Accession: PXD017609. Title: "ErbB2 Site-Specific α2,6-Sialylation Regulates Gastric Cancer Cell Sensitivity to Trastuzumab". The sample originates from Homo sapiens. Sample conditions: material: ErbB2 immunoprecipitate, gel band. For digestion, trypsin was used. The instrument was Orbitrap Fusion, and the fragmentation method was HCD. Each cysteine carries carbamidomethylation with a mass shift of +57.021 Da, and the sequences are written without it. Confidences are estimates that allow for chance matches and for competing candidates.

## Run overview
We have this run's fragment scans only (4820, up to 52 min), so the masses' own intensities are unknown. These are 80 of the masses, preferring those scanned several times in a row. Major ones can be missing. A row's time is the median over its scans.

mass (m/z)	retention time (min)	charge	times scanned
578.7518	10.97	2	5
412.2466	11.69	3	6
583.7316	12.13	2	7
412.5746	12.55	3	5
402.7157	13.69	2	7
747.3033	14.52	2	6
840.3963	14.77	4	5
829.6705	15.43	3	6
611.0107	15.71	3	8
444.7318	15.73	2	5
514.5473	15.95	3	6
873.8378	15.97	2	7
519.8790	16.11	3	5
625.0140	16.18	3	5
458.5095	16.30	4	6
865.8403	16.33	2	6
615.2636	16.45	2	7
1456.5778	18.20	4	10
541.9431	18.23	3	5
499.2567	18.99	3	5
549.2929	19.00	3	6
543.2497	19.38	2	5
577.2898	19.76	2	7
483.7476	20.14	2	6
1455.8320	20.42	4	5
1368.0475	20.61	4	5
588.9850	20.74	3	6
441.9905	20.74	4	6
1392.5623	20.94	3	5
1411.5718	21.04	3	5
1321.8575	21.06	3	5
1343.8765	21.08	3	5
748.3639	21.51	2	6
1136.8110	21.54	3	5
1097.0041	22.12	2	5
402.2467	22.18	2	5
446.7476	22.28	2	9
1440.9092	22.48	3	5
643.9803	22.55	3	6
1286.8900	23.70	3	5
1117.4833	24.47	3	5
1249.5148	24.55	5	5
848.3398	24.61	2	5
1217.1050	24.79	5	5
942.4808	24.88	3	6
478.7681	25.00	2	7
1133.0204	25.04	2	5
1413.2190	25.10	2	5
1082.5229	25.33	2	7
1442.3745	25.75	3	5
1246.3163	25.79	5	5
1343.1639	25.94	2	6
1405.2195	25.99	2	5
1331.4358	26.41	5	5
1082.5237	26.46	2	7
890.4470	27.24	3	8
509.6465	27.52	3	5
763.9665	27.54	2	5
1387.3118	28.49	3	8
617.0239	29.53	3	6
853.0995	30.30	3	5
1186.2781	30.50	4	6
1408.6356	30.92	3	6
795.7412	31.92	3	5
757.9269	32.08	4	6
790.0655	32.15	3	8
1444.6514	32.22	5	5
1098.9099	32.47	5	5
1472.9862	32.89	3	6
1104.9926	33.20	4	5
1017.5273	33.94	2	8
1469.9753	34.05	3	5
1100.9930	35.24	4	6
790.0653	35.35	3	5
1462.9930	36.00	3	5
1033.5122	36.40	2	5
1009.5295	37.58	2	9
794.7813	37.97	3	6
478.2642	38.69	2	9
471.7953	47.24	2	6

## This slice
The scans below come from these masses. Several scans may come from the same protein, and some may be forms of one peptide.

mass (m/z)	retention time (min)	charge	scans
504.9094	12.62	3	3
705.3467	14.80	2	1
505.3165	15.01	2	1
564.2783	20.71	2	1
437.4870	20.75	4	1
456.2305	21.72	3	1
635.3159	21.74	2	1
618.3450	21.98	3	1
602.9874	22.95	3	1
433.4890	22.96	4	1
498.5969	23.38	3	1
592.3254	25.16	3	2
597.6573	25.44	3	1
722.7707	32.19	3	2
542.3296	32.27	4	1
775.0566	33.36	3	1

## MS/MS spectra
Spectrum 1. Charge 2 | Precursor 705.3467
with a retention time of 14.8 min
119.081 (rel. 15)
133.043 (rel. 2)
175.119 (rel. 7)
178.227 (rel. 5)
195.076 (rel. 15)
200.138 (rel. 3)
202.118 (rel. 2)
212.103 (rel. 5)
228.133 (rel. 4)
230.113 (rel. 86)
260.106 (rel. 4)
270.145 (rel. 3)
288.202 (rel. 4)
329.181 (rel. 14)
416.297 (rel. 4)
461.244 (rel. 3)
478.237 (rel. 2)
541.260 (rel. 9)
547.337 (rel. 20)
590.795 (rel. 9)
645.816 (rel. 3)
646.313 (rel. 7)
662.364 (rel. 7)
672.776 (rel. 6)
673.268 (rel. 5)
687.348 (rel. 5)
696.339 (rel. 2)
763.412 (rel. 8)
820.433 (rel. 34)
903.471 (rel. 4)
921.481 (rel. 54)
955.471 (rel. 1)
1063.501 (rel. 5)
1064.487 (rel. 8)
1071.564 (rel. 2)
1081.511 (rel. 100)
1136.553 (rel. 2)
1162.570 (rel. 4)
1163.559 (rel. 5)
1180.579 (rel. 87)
Assignments: 175.12 = y1 +R, 288.20 = y2 +L, 416.30 = y3 +K, 547.34 = y4 +M, 662.36 = y5 +D, 763.41 = y6 +T, 820.43 = y7 +G, 921.48 = y8 +T, 461.24 = y8++, 1081.51 = y9 +C, 541.26 = y9++, 1180.58 = y10 +V, 590.80 = y10++, 230.11 = b2 +TQ, 329.18 = b3 +V, 903.47 = y8-H2O, 1063.50 = y9-H2O, 1064.49 = y9-NH3, 1162.57 = y10-H2O, 1163.56 = y10-NH3, 645.82 = y11-H2O++, 646.31 = y11-NH3++, 212.10 = b2-H2O, 202.12 = a2, 696.34 = precursor-H2O++, 200.14 = int QV-CO, 228.13 = int QV, 260.11 = int VC, 133.04 = immonium C(cam)
Suggested sequence: TQVCTGTDMKLR
ID confidence: high

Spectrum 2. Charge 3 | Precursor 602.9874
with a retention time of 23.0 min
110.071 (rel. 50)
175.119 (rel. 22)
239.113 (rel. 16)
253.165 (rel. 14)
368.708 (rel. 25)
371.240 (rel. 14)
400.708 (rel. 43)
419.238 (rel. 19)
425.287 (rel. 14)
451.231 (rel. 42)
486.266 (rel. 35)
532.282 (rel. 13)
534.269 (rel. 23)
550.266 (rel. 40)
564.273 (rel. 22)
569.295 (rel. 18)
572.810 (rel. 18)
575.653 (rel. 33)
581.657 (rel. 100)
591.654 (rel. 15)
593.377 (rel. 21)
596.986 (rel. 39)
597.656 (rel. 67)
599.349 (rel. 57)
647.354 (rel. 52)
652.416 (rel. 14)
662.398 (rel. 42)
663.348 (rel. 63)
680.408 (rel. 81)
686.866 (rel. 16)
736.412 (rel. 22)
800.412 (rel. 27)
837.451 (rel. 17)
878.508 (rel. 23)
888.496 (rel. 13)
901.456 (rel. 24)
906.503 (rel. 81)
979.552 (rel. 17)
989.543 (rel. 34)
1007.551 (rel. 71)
Assignments: 175.12 = y1 +R, 550.27 = y4 +DM(+15.99)L, 663.35 = y5 +L, 800.41 = y6 +H, 400.71 = y6++, 901.46 = y7 +T, 451.23 = y7++, 425.29 = b3 +(+42.01)-LRL, 593.38 = b5 +PA, 680.41 = b6 +S, 906.50 = b8 +PE, 1007.55 = b9 +T, 572.81 = b10++ +H, 686.87 = b12++ +LD, 371.24 = y3-CH4SO, 486.27 = y4-CH4SO, 599.35 = y5-CH4SO, 736.41 = y6-CH4SO, 368.71 = y6-CH4SO++, 662.40 = b6-H2O, 888.50 = b8-H2O, 989.54 = b9-H2O, 652.42 = a6, 878.51 = a8, 979.55 = a9, 581.66 = precursor-CH4SO+++, 596.99 = precursor-H2O+++, 239.11 = int TH, 110.07 = immonium H
Suggested sequence: (+42.01)-LRLPASPETHLDM(+15.99)LR
ID confidence: very low

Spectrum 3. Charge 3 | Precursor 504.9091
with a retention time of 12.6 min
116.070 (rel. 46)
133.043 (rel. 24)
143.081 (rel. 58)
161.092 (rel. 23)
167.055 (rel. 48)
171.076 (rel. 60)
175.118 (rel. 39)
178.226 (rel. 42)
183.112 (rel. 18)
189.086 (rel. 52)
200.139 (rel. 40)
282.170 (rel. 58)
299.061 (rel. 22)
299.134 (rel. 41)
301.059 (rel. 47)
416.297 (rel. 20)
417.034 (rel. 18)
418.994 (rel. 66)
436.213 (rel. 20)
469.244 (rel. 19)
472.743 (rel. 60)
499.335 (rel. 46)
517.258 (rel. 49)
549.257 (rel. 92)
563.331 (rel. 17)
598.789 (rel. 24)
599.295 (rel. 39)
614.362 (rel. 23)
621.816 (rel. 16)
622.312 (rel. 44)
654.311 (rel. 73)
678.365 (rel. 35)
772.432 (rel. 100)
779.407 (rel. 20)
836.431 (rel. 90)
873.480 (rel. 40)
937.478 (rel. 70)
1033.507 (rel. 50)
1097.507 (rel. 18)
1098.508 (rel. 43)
Assignments: 175.12 = y1 +R, 416.30 = y3 +KL, 563.33 = y4 +M(+15.99), 282.17 = y4++, 678.37 = y5 +D, 779.41 = y6 +T, 836.43 = y7 +G, 937.48 = y8 +T, 469.24 = y8++, 1097.51 = y9 +C, 549.26 = y9++, 598.79 = y10++ +V, 189.09 = b2 +ST, 200.14 = y3-NH3++, 499.34 = y4-CH4SO, 614.36 = y5-CH4SO, 772.43 = y7-CH4SO, 873.48 = y8-CH4SO, 1033.51 = y9-CH4SO, 517.26 = y9-CH4SO++, 654.31 = y11-NH3++, 171.08 = b2-H2O, 299.13 = b3-H2O, 161.09 = a2, 133.04 = immonium C(cam)
Suggested sequence: STQVCTGTDM(+15.99)KLR
ID confidence: high

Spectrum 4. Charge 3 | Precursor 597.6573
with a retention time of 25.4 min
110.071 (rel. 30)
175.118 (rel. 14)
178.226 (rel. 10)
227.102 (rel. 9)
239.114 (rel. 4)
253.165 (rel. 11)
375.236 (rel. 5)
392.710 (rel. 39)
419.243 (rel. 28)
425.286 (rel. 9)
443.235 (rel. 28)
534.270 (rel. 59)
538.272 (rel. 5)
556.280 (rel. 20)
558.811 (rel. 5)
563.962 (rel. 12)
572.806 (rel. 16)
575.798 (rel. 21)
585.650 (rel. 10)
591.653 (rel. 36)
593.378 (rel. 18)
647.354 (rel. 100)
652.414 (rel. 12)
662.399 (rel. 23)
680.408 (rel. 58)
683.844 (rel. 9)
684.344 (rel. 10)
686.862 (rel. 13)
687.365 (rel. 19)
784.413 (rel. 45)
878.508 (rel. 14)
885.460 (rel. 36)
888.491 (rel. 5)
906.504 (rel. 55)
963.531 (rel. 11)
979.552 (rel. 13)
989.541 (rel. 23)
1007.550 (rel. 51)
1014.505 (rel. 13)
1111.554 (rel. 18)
Assignments: 175.12 = y1 +R, 419.24 = y3 +ML, 534.27 = y4 +D, 647.35 = y5 +L, 784.41 = y6 +H, 392.71 = y6++, 885.46 = y7 +T, 443.24 = y7++, 1014.51 = y8 +E, 1111.55 = y9 +P, 556.28 = y9++, 683.84 = y12++ +PAS, 425.29 = b3 +(+42.01)-LRL, 593.38 = b5 +PA, 680.41 = b6 +S, 906.50 = b8 +PE, 1007.55 = b9 +T, 572.81 = b10++ +H, 686.86 = b12++ +LD, 662.40 = b6-H2O, 888.49 = b8-H2O, 989.54 = b9-H2O, 652.41 = a6, 878.51 = a8, 979.55 = a9, 591.65 = precursor-H2O+++, 227.10 = int PE, 239.11 = int TH, 110.07 = immonium H, 684.34 = y12++ isotope, 687.37 = b12++ isotope
Suggested sequence: (+42.01)-LRLPASPETHLDMLR
ID confidence: low

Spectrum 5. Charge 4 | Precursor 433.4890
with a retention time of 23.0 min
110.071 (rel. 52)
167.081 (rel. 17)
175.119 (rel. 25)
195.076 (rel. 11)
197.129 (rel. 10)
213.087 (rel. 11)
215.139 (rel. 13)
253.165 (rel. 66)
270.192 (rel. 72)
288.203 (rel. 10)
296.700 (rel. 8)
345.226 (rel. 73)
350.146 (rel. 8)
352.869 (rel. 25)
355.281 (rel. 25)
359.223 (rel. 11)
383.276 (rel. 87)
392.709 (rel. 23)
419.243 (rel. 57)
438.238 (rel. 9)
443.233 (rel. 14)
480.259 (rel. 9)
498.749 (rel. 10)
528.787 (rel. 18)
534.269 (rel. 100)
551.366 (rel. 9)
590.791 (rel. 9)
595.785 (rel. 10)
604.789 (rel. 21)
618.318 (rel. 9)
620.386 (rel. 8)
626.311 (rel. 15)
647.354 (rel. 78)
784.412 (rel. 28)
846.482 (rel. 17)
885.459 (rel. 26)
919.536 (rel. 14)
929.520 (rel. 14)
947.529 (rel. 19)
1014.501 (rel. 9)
Assignments: 175.12 = y1 +R, 288.20 = y2 +L, 419.24 = y3 +M, 534.27 = y4 +D, 647.35 = y5 +L, 784.41 = y6 +H, 392.71 = y6++, 885.46 = y7 +T, 443.23 = y7++, 1014.50 = y8 +E, 590.79 = y10++ +S(-18.01)P, 626.31 = y11++ +A, 270.19 = b2 +LR, 383.28 = b3 +L, 551.37 = b5 +PA, 620.39 = b6 +S(-18.01), 359.22 = b7++ +P, 846.48 = b8 +E, 947.53 = b9 +T, 438.24 = b12+++ +HLD, 498.75 = y8-H2O++, 253.17 = b2-NH3, 929.52 = b9-H2O, 355.28 = a3, 919.54 = a9, 167.08 = int S(-18.01)P, 110.07 = immonium H
Suggested sequence: LRLPAS(-18.01)PETHLDMLR
ID confidence: medium
Also possible: LRLPASPE(-18.01)THLDMLR - very low
Localization is not certain.

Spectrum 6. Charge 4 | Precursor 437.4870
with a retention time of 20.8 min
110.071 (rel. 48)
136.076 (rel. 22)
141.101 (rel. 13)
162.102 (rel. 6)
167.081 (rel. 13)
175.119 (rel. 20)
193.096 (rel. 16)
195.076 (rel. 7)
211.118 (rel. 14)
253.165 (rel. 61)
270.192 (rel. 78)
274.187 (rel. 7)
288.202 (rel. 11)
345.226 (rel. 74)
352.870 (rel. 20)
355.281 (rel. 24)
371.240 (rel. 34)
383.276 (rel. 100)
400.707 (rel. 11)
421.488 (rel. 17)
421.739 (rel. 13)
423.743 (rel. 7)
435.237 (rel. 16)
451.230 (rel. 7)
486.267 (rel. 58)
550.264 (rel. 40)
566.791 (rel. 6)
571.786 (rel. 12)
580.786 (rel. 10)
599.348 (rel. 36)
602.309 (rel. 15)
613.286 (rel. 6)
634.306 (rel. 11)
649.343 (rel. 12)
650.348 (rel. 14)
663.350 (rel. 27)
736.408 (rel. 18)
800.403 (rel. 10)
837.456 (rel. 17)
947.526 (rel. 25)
Assignments: 175.12 = y1 +R, 288.20 = y2 +L, 435.24 = y3 +M(+15.99), 550.26 = y4 +D, 663.35 = y5 +L, 800.40 = y6 +H, 400.71 = y6++, 451.23 = y7++ +T, 634.31 = y11++, 270.19 = b2 +LR, 383.28 = b3 +L, 423.74 = b8++, 947.53 = b9 +T, 371.24 = y3-CH4SO, 486.27 = y4-CH4SO, 599.35 = y5-CH4SO, 736.41 = y6-CH4SO, 837.46 = y7-CH4SO, 602.31 = y11-CH4SO++, 253.17 = b2-NH3, 355.28 = a3, 421.49 = precursor-CH4SO++++, 167.08 = int S(-18.01)P, 110.07 = immonium H, 421.74 = precursor-CH4SO++++ isotope
Suggested sequence: LRLPAS(-18.01)PETHLDM(+15.99)LR
ID confidence: low
Also possible: LRLPASPE(-18.01)THLDM(+15.99)LR - very low
Localization is not certain.

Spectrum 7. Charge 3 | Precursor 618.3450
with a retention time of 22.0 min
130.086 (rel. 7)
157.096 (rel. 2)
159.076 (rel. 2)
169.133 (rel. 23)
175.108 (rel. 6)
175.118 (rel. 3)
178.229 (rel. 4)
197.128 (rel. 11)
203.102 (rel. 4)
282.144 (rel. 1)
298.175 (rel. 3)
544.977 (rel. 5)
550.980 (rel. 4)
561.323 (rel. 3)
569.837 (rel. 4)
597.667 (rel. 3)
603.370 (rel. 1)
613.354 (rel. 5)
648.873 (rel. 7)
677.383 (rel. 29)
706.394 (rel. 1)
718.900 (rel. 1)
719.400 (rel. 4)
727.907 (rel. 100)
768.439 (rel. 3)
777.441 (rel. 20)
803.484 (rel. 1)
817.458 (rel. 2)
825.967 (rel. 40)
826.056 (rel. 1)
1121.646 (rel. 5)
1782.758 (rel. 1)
Assignments: 175.12 = y1 +R, 569.84 = y10++, 613.35 = y11++ +S, 648.87 = y12++ +A, 677.38 = y13++ +G, 727.91 = y14++ +T, 777.44 = y15++ +V, 825.97 = y16++ +P, 550.98 = y16+++, 203.10 = b2 +TT, 1121.65 = y10-NH3, 561.32 = y10-NH3++, 718.90 = y14-H2O++, 768.44 = y15-H2O++, 817.46 = y16-NH3++, 282.14 = b3-H2O, 175.11 = a2, 159.08 = int TG, 169.13 = int PV-CO, 197.13 = int PV, 298.18 = int TPV
Suggested sequence: TTPVTGASPGGLRELQLR
ID confidence: high

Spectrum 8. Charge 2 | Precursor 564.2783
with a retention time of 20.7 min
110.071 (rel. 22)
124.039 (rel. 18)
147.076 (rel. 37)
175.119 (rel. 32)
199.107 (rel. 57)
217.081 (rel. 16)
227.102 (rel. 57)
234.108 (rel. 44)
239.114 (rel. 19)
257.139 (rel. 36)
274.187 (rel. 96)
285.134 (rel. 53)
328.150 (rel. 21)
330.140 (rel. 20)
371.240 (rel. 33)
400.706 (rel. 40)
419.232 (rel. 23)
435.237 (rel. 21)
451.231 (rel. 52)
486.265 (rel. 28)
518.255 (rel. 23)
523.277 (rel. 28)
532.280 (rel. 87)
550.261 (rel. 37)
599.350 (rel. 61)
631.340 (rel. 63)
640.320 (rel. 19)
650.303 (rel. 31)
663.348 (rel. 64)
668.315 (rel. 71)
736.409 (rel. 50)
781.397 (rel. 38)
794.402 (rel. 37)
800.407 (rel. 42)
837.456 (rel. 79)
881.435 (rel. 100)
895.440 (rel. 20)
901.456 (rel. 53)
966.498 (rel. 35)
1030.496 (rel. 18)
Assignments: 175.12 = y1 +R, 435.24 = y3 +M(+15.99)L, 550.26 = y4 +D, 663.35 = y5 +L, 800.41 = y6 +H, 400.71 = y6++, 901.46 = y7 +T, 451.23 = y7++, 1030.50 = y8 +E, 227.10 = b2 +PE, 328.15 = b3 +T, 371.24 = y3-CH4SO, 486.27 = y4-CH4SO, 599.35 = y5-CH4SO, 736.41 = y6-CH4SO, 837.46 = y7-CH4SO, 419.23 = y7-CH4SO++, 966.50 = y8-CH4SO, 199.11 = a2, 532.28 = precursor-CH4SO++, 110.07 = immonium H
Suggested sequence: PETHLDM(+15.99)LR
ID confidence: high

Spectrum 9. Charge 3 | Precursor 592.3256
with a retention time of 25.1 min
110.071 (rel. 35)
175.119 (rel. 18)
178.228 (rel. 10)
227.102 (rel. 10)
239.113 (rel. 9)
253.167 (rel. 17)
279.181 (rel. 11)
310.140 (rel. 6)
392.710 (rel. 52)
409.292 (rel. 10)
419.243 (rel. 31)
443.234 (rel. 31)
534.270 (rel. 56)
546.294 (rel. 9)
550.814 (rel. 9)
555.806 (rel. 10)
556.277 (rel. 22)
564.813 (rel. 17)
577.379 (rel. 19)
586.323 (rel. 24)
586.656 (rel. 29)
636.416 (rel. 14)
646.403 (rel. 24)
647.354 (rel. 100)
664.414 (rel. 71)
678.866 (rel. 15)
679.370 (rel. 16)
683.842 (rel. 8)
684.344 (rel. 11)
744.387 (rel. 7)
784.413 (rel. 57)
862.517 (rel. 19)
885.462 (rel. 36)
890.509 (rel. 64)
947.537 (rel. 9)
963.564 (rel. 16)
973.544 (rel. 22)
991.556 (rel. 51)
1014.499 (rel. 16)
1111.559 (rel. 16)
Assignments: 175.12 = y1 +R, 419.24 = y3 +ML, 534.27 = y4 +D, 647.35 = y5 +L, 784.41 = y6 +H, 392.71 = y6++, 885.46 = y7 +T, 443.23 = y7++, 1014.50 = y8 +E, 1111.56 = y9 +P, 556.28 = y9++, 683.84 = y12++ +PAS, 409.29 = b3 +(+26.02)-LRL, 577.38 = b5 +PA, 664.41 = b6 +S, 890.51 = b8 +PE, 991.56 = b9 +T, 564.81 = b10++ +H, 678.87 = b12++ +LD, 744.39 = b13++ +M, 279.18 = b2-NH3, 646.40 = b6-H2O, 973.54 = b9-H2O, 555.81 = b10-H2O++, 636.42 = a6, 862.52 = a8, 963.56 = a9, 586.32 = precursor-H2O+++, 227.10 = int PE, 239.11 = int TH, 110.07 = immonium H, 586.66 = precursor-H2O+++ isotope, 679.37 = b12++ isotope, 684.34 = y12++ isotope
Suggested sequence: (+26.02)-LRLPASPETHLDMLR
ID confidence: fairly high

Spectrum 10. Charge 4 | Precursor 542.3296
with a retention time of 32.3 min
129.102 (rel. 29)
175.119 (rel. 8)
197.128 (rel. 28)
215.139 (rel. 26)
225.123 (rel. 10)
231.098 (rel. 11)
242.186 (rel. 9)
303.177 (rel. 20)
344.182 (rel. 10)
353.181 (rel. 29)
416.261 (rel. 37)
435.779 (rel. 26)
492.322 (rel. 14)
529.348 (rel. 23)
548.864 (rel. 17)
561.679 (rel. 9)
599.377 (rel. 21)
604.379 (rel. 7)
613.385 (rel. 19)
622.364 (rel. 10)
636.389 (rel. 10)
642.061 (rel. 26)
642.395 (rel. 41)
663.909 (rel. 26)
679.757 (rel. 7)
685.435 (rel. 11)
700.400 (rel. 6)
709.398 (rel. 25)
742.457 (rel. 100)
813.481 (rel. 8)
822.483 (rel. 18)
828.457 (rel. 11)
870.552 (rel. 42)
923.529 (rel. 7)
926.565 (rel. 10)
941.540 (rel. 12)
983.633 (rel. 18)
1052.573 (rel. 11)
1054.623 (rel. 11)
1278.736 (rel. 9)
Assignments: 175.12 = y1 +R, 303.18 = y2 +Q, 416.26 = y3 +I, 529.35 = y4 +L, 685.44 = y6 +GV, 742.46 = y7 +G, 870.55 = y8 +K, 435.78 = y8++, 983.63 = y9 +L, 492.32 = y9++, 548.86 = y10++ +I, 613.39 = y11++ +E, 663.91 = y12++ +T, 561.68 = y15+++ +RSL, 599.38 = y16+++ +L, 642.06 = y17+++ +Q, 679.76 = y18+++ +L, 941.54 = b8, 604.38 = y11-H2O++, 225.12 = b2-H2O, 353.18 = b3-H2O, 622.36 = b5-H2O, 709.40 = b6-H2O, 822.48 = b7-H2O, 923.53 = b8-H2O, 1052.57 = b9-H2O, 1278.74 = b11-H2O, 215.14 = a2, 231.10 = int TE, 242.19 = int LK, 344.18 = int LTE, 642.40 = y17+++ isotope
Suggested sequence: ELQLRSLTEILKGGVLIQR
ID confidence: high

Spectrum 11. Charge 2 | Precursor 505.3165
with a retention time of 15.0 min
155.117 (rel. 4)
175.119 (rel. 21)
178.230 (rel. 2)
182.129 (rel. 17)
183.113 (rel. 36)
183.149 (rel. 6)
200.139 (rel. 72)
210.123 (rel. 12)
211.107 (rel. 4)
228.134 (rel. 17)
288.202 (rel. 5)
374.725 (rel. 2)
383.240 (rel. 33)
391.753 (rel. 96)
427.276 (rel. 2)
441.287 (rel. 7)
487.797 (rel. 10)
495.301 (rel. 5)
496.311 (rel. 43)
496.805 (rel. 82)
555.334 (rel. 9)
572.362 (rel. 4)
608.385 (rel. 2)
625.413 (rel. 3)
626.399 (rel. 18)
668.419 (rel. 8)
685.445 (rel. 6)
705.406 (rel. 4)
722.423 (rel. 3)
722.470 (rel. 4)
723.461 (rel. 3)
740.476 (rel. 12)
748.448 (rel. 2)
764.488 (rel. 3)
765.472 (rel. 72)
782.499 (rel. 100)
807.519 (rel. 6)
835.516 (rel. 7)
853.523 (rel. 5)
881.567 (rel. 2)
Assignments: 175.12 = y1 +R, 288.20 = y2 +L, 572.36 = y4 +QR, 685.45 = y5 +L, 782.50 = y6 +P, 391.75 = y6++, 881.57 = y7 +V, 441.29 = y7++, 228.13 = b2 +QV, 722.42 = b6, 835.52 = b7 +L, 427.28 = y3-NH3, 555.33 = y4-NH3, 668.42 = y5-NH3, 765.47 = y6-NH3, 383.24 = y6-NH3++, 210.12 = b2-H2O, 211.11 = b2-NH3, 705.41 = b6-NH3, 200.14 = a2, 807.52 = a7, 496.31 = precursor-H2O++, 496.81 = precursor-NH3++, 495.30 = int PLQR, 608.39 = int PLQRL
Suggested sequence: QVPLQRLR
ID confidence: fairly high

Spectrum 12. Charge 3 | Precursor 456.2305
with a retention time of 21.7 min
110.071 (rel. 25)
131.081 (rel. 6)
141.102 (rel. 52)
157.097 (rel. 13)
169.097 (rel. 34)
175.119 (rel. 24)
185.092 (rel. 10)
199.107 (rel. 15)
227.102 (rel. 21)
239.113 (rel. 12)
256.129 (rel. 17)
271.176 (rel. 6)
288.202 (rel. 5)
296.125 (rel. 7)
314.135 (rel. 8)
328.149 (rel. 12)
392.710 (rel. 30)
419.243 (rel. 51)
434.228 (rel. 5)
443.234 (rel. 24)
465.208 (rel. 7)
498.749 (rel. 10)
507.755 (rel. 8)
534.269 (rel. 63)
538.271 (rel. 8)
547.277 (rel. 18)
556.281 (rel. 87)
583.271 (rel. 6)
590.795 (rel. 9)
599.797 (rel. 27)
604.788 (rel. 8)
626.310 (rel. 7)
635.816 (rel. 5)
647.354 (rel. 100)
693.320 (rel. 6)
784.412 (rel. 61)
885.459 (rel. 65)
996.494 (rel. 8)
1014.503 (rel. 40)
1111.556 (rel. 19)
Against scan 9, the neutral mass is about 408.29 Da lighter. Recurring here: that scan's y5, y6, y6++, y7, y7++, y8, y9 and y9++. Moved by the same mass: that scan's b5 to 169.10 (b2 here), b6 to 256.13 (b3 here), b9 to 583.27 (b6 here).
Assignments: 175.12 = y1 +R, 288.20 = y2 +L, 419.24 = y3 +M, 534.27 = y4 +D, 647.35 = y5 +L, 784.41 = y6 +H, 392.71 = y6++, 885.46 = y7 +T, 443.23 = y7++, 1014.50 = y8 +E, 507.76 = y8++, 1111.56 = y9 +P, 556.28 = y9++, 599.80 = y10++ +S, 169.10 = b2 +PA, 256.13 = b3 +S, 583.27 = b6 +PET, 271.18 = y2-NH3, 434.23 = y7-H2O++, 996.49 = y8-H2O, 498.75 = y8-H2O++, 547.28 = y9-H2O++, 590.80 = y10-H2O++, 626.31 = y11-H2O++, 141.10 = a2, 157.10 = int SP-CO, 185.09 = int SP, 199.11 = int PE-CO, 227.10 = int PE, 239.11 = int TH, 296.13 = int SPE-H2O, 314.14 = int SPE, 328.15 = int PET, 465.21 = int PETH, 693.32 = int PETHLD, 110.07 = immonium H
Suggested sequence: PASPETHLDMLR
ID confidence: high

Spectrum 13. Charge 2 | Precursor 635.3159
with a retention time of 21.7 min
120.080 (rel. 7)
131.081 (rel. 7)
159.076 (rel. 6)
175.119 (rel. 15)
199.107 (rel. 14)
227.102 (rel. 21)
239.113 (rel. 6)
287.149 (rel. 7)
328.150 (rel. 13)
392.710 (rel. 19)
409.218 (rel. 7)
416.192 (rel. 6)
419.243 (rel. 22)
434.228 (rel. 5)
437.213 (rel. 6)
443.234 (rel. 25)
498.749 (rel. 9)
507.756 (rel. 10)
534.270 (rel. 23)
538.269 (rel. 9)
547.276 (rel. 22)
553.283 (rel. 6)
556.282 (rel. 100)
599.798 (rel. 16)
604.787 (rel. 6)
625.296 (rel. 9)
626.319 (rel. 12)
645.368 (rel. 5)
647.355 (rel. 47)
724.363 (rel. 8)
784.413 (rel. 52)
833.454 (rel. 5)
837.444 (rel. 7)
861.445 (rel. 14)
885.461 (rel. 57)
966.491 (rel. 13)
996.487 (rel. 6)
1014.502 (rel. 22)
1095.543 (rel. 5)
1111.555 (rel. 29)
Relative to scan 12, this peptide measures about 97.05 Da lighter. Shared peaks include that scan's y6++, y7, y7++, y8, y8++, y9, y9++ and y10++. Shifted by that mass: that scan's b3 to 159.08 (b2 here).
Assignments: 175.12 = y1 +R, 419.24 = y3 +ML, 534.27 = y4 +D, 647.36 = y5 +L, 784.41 = y6 +H, 392.71 = y6++, 885.46 = y7 +T, 443.23 = y7++, 1014.50 = y8 +E, 507.76 = y8++, 1111.56 = y9 +P, 556.28 = y9++, 599.80 = y10++ +S, 159.08 = b2 +AS, 434.23 = y7-H2O++, 996.49 = y8-H2O, 498.75 = y8-H2O++, 547.28 = y9-H2O++, 131.08 = a2, 199.11 = int PE-CO, 227.10 = int PE, 239.11 = int TH, 328.15 = int PET
Suggested sequence: ASPETHLDMLR
ID confidence: high

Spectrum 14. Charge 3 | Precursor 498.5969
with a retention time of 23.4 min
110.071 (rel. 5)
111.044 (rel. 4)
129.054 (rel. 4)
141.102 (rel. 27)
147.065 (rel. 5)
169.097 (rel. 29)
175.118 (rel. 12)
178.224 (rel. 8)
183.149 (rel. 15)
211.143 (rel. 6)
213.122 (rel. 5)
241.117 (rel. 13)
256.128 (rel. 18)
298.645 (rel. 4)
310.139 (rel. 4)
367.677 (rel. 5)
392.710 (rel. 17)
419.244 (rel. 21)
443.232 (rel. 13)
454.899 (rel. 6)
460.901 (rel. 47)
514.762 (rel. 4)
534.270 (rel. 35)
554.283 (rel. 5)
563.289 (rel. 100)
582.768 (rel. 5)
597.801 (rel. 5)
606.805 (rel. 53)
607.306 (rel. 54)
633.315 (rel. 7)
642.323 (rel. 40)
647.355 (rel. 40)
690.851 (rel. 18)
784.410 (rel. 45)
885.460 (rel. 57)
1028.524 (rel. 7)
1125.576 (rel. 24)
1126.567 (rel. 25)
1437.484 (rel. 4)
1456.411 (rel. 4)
Relative to scan 12, the neutral mass is about 127.10 Da heavier. Recurring here: scan 12's y1, y3, y4, y5, y6, y6++, y7 and y7++.
Assignments: 175.12 = y1 +R, 419.24 = y3 +ML, 534.27 = y4 +D, 647.36 = y5 +L, 784.41 = y6 +H, 392.71 = y6++, 885.46 = y7 +T, 443.23 = y7++, 1028.52 = y8 +E(+14.02), 514.76 = y8++, 1125.58 = y9 +P, 563.29 = y9++, 606.81 = y10++ +S, 642.32 = y11++ +A, 690.85 = y12++ +P, 460.90 = y12+++, 211.14 = b2 +LP, 554.28 = y9-H2O++, 597.80 = y10-H2O++, 633.32 = y11-H2O++, 183.15 = a2, 141.10 = int PA-CO, 169.10 = int PA, 213.12 = int PE(+14.02)-CO, 241.12 = int PE(+14.02), 256.13 = int PAS, 110.07 = immonium H, 607.31 = y10++ isotope
Suggested sequence: LPASPE(+14.02)THLDMLR
ID confidence: fairly high

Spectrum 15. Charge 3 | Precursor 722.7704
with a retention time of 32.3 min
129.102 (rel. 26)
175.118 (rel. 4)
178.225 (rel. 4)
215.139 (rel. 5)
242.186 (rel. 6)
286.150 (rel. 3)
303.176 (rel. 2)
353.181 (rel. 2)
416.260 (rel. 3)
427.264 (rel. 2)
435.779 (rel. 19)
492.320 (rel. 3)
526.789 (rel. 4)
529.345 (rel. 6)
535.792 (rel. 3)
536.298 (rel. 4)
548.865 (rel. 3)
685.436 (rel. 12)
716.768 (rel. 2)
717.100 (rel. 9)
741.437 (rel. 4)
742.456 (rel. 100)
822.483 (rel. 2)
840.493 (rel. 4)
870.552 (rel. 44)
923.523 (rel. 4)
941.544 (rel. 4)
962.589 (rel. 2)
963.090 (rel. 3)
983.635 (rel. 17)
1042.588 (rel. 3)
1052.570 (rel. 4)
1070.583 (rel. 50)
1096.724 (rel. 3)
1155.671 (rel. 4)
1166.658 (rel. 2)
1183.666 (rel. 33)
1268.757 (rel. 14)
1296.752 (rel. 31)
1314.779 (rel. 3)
The same neutral mass as scan 10, at another charge and at about the same time. Shared peaks include that scan's y4, y6, y7, y8, y8++, y9, y9++ and y10++.
Assignments: 175.12 = y1 +R, 303.18 = y2 +Q, 416.26 = y3 +I, 529.35 = y4 +L, 685.44 = y6 +GV, 742.46 = y7 +G, 870.55 = y8 +K, 435.78 = y8++, 983.64 = y9 +L, 492.32 = y9++, 1096.72 = y10 +I, 548.87 = y10++, 962.59 = y17++, 840.49 = b7, 941.54 = b8 +T, 1070.58 = b9 +E, 535.79 = b9++, 1183.67 = b10 +I, 1296.75 = b11 +L, 741.44 = b13++ +KG, 286.15 = y2-NH3, 427.26 = y8-NH3++, 353.18 = b3-H2O, 822.48 = b7-H2O, 923.52 = b8-H2O, 1052.57 = b9-H2O, 526.79 = b9-H2O++, 215.14 = a2, 1042.59 = a9, 1155.67 = a10, 1268.76 = a11, 716.77 = precursor-H2O+++, 717.10 = precursor-NH3+++, 242.19 = int LK, 963.09 = y17++ isotope
Suggested sequence: ELQLRSLTEILKGGVLIQR
ID confidence: high

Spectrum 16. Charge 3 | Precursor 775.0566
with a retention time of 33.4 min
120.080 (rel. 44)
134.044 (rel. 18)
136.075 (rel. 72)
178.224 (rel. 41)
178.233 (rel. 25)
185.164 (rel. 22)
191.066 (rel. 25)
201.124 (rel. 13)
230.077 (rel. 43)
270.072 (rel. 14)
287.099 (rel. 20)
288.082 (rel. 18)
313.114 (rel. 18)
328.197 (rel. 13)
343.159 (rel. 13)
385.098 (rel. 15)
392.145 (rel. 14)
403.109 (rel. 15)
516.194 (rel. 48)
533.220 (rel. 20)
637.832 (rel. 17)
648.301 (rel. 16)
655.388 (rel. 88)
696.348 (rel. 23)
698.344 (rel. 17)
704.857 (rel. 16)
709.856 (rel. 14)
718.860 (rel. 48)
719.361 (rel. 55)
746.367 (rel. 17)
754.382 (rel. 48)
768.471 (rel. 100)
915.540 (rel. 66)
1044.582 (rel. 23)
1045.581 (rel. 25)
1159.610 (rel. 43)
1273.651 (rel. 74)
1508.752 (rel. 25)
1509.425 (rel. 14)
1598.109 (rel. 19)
Assignments: 134.04 = y1 +D, 191.07 = y2 +G, 533.22 = y5 +LDN, 655.39 = b6, 328.20 = b6++, 768.47 = b7 +L, 915.54 = b8 +F, 1044.58 = b9 +E, 1159.61 = b10 +D, 1273.65 = b11 +N, 718.86 = b12++ +Y, 754.38 = b13++ +A, 287.10 = y3-H2O, 288.08 = y3-NH3, 403.11 = y4-NH3, 516.19 = y5-NH3, 709.86 = b12-H2O++, 185.16 = a2, 230.08 = int DN, 343.16 = int LDN, 392.15 = int FED, 120.08 = immonium F, 136.08 = immonium Y, 719.36 = b12++ isotope, 1045.58 = b9 isotope
Suggested sequence: IVRGTQLFEDNYALAVLDNGD
ID confidence: high

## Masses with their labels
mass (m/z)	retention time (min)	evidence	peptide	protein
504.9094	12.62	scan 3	STQVCTGTDM(+15.99)KLR	ERBB2
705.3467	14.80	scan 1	TQVCTGTDMKLR	ERBB2
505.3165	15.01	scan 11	QVPLQRLR	ERBB2
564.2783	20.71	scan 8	PETHLDM(+15.99)LR	ERBB2
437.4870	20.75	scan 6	LRLPAS(-18.01)PETHLDM(+15.99)LR (site uncertain)	ERBB2
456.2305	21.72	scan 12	PASPETHLDMLR	ERBB2
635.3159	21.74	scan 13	ASPETHLDMLR	ERBB2
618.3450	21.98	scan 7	TTPVTGASPGGLRELQLR	ERBB2
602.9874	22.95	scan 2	(+42.01)-LRLPASPETHLDM(+15.99)LR (only a guess)	ERBB2, if the peptide is right
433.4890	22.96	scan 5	LRLPAS(-18.01)PETHLDMLR (site uncertain)	ERBB2
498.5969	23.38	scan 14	LPASPE(+14.02)THLDMLR	ERBB2
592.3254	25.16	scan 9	(+26.02)-LRLPASPETHLDMLR	ERBB2
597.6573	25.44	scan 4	(+42.01)-LRLPASPETHLDMLR (uncertain)	ERBB2, if the peptide is right
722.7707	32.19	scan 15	ELQLRSLTEILKGGVLIQR	ERBB2
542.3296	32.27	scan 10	ELQLRSLTEILKGGVLIQR	ERBB2
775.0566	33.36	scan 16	IVRGTQLFEDNYALAVLDNGD	ERBB2

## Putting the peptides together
- Scans 1, 3, 5, 6, 7, 8, 9, 10, 11, 12, 13, 14, 15 and 16: 11 peptides of Receptor tyrosine-protein kinase erbB-2 (ERBB2, P04626). These scans cover residues 22-47, 93-121 and 126-157 of its 1255 residues. Scans 2 and 4 may belong here too.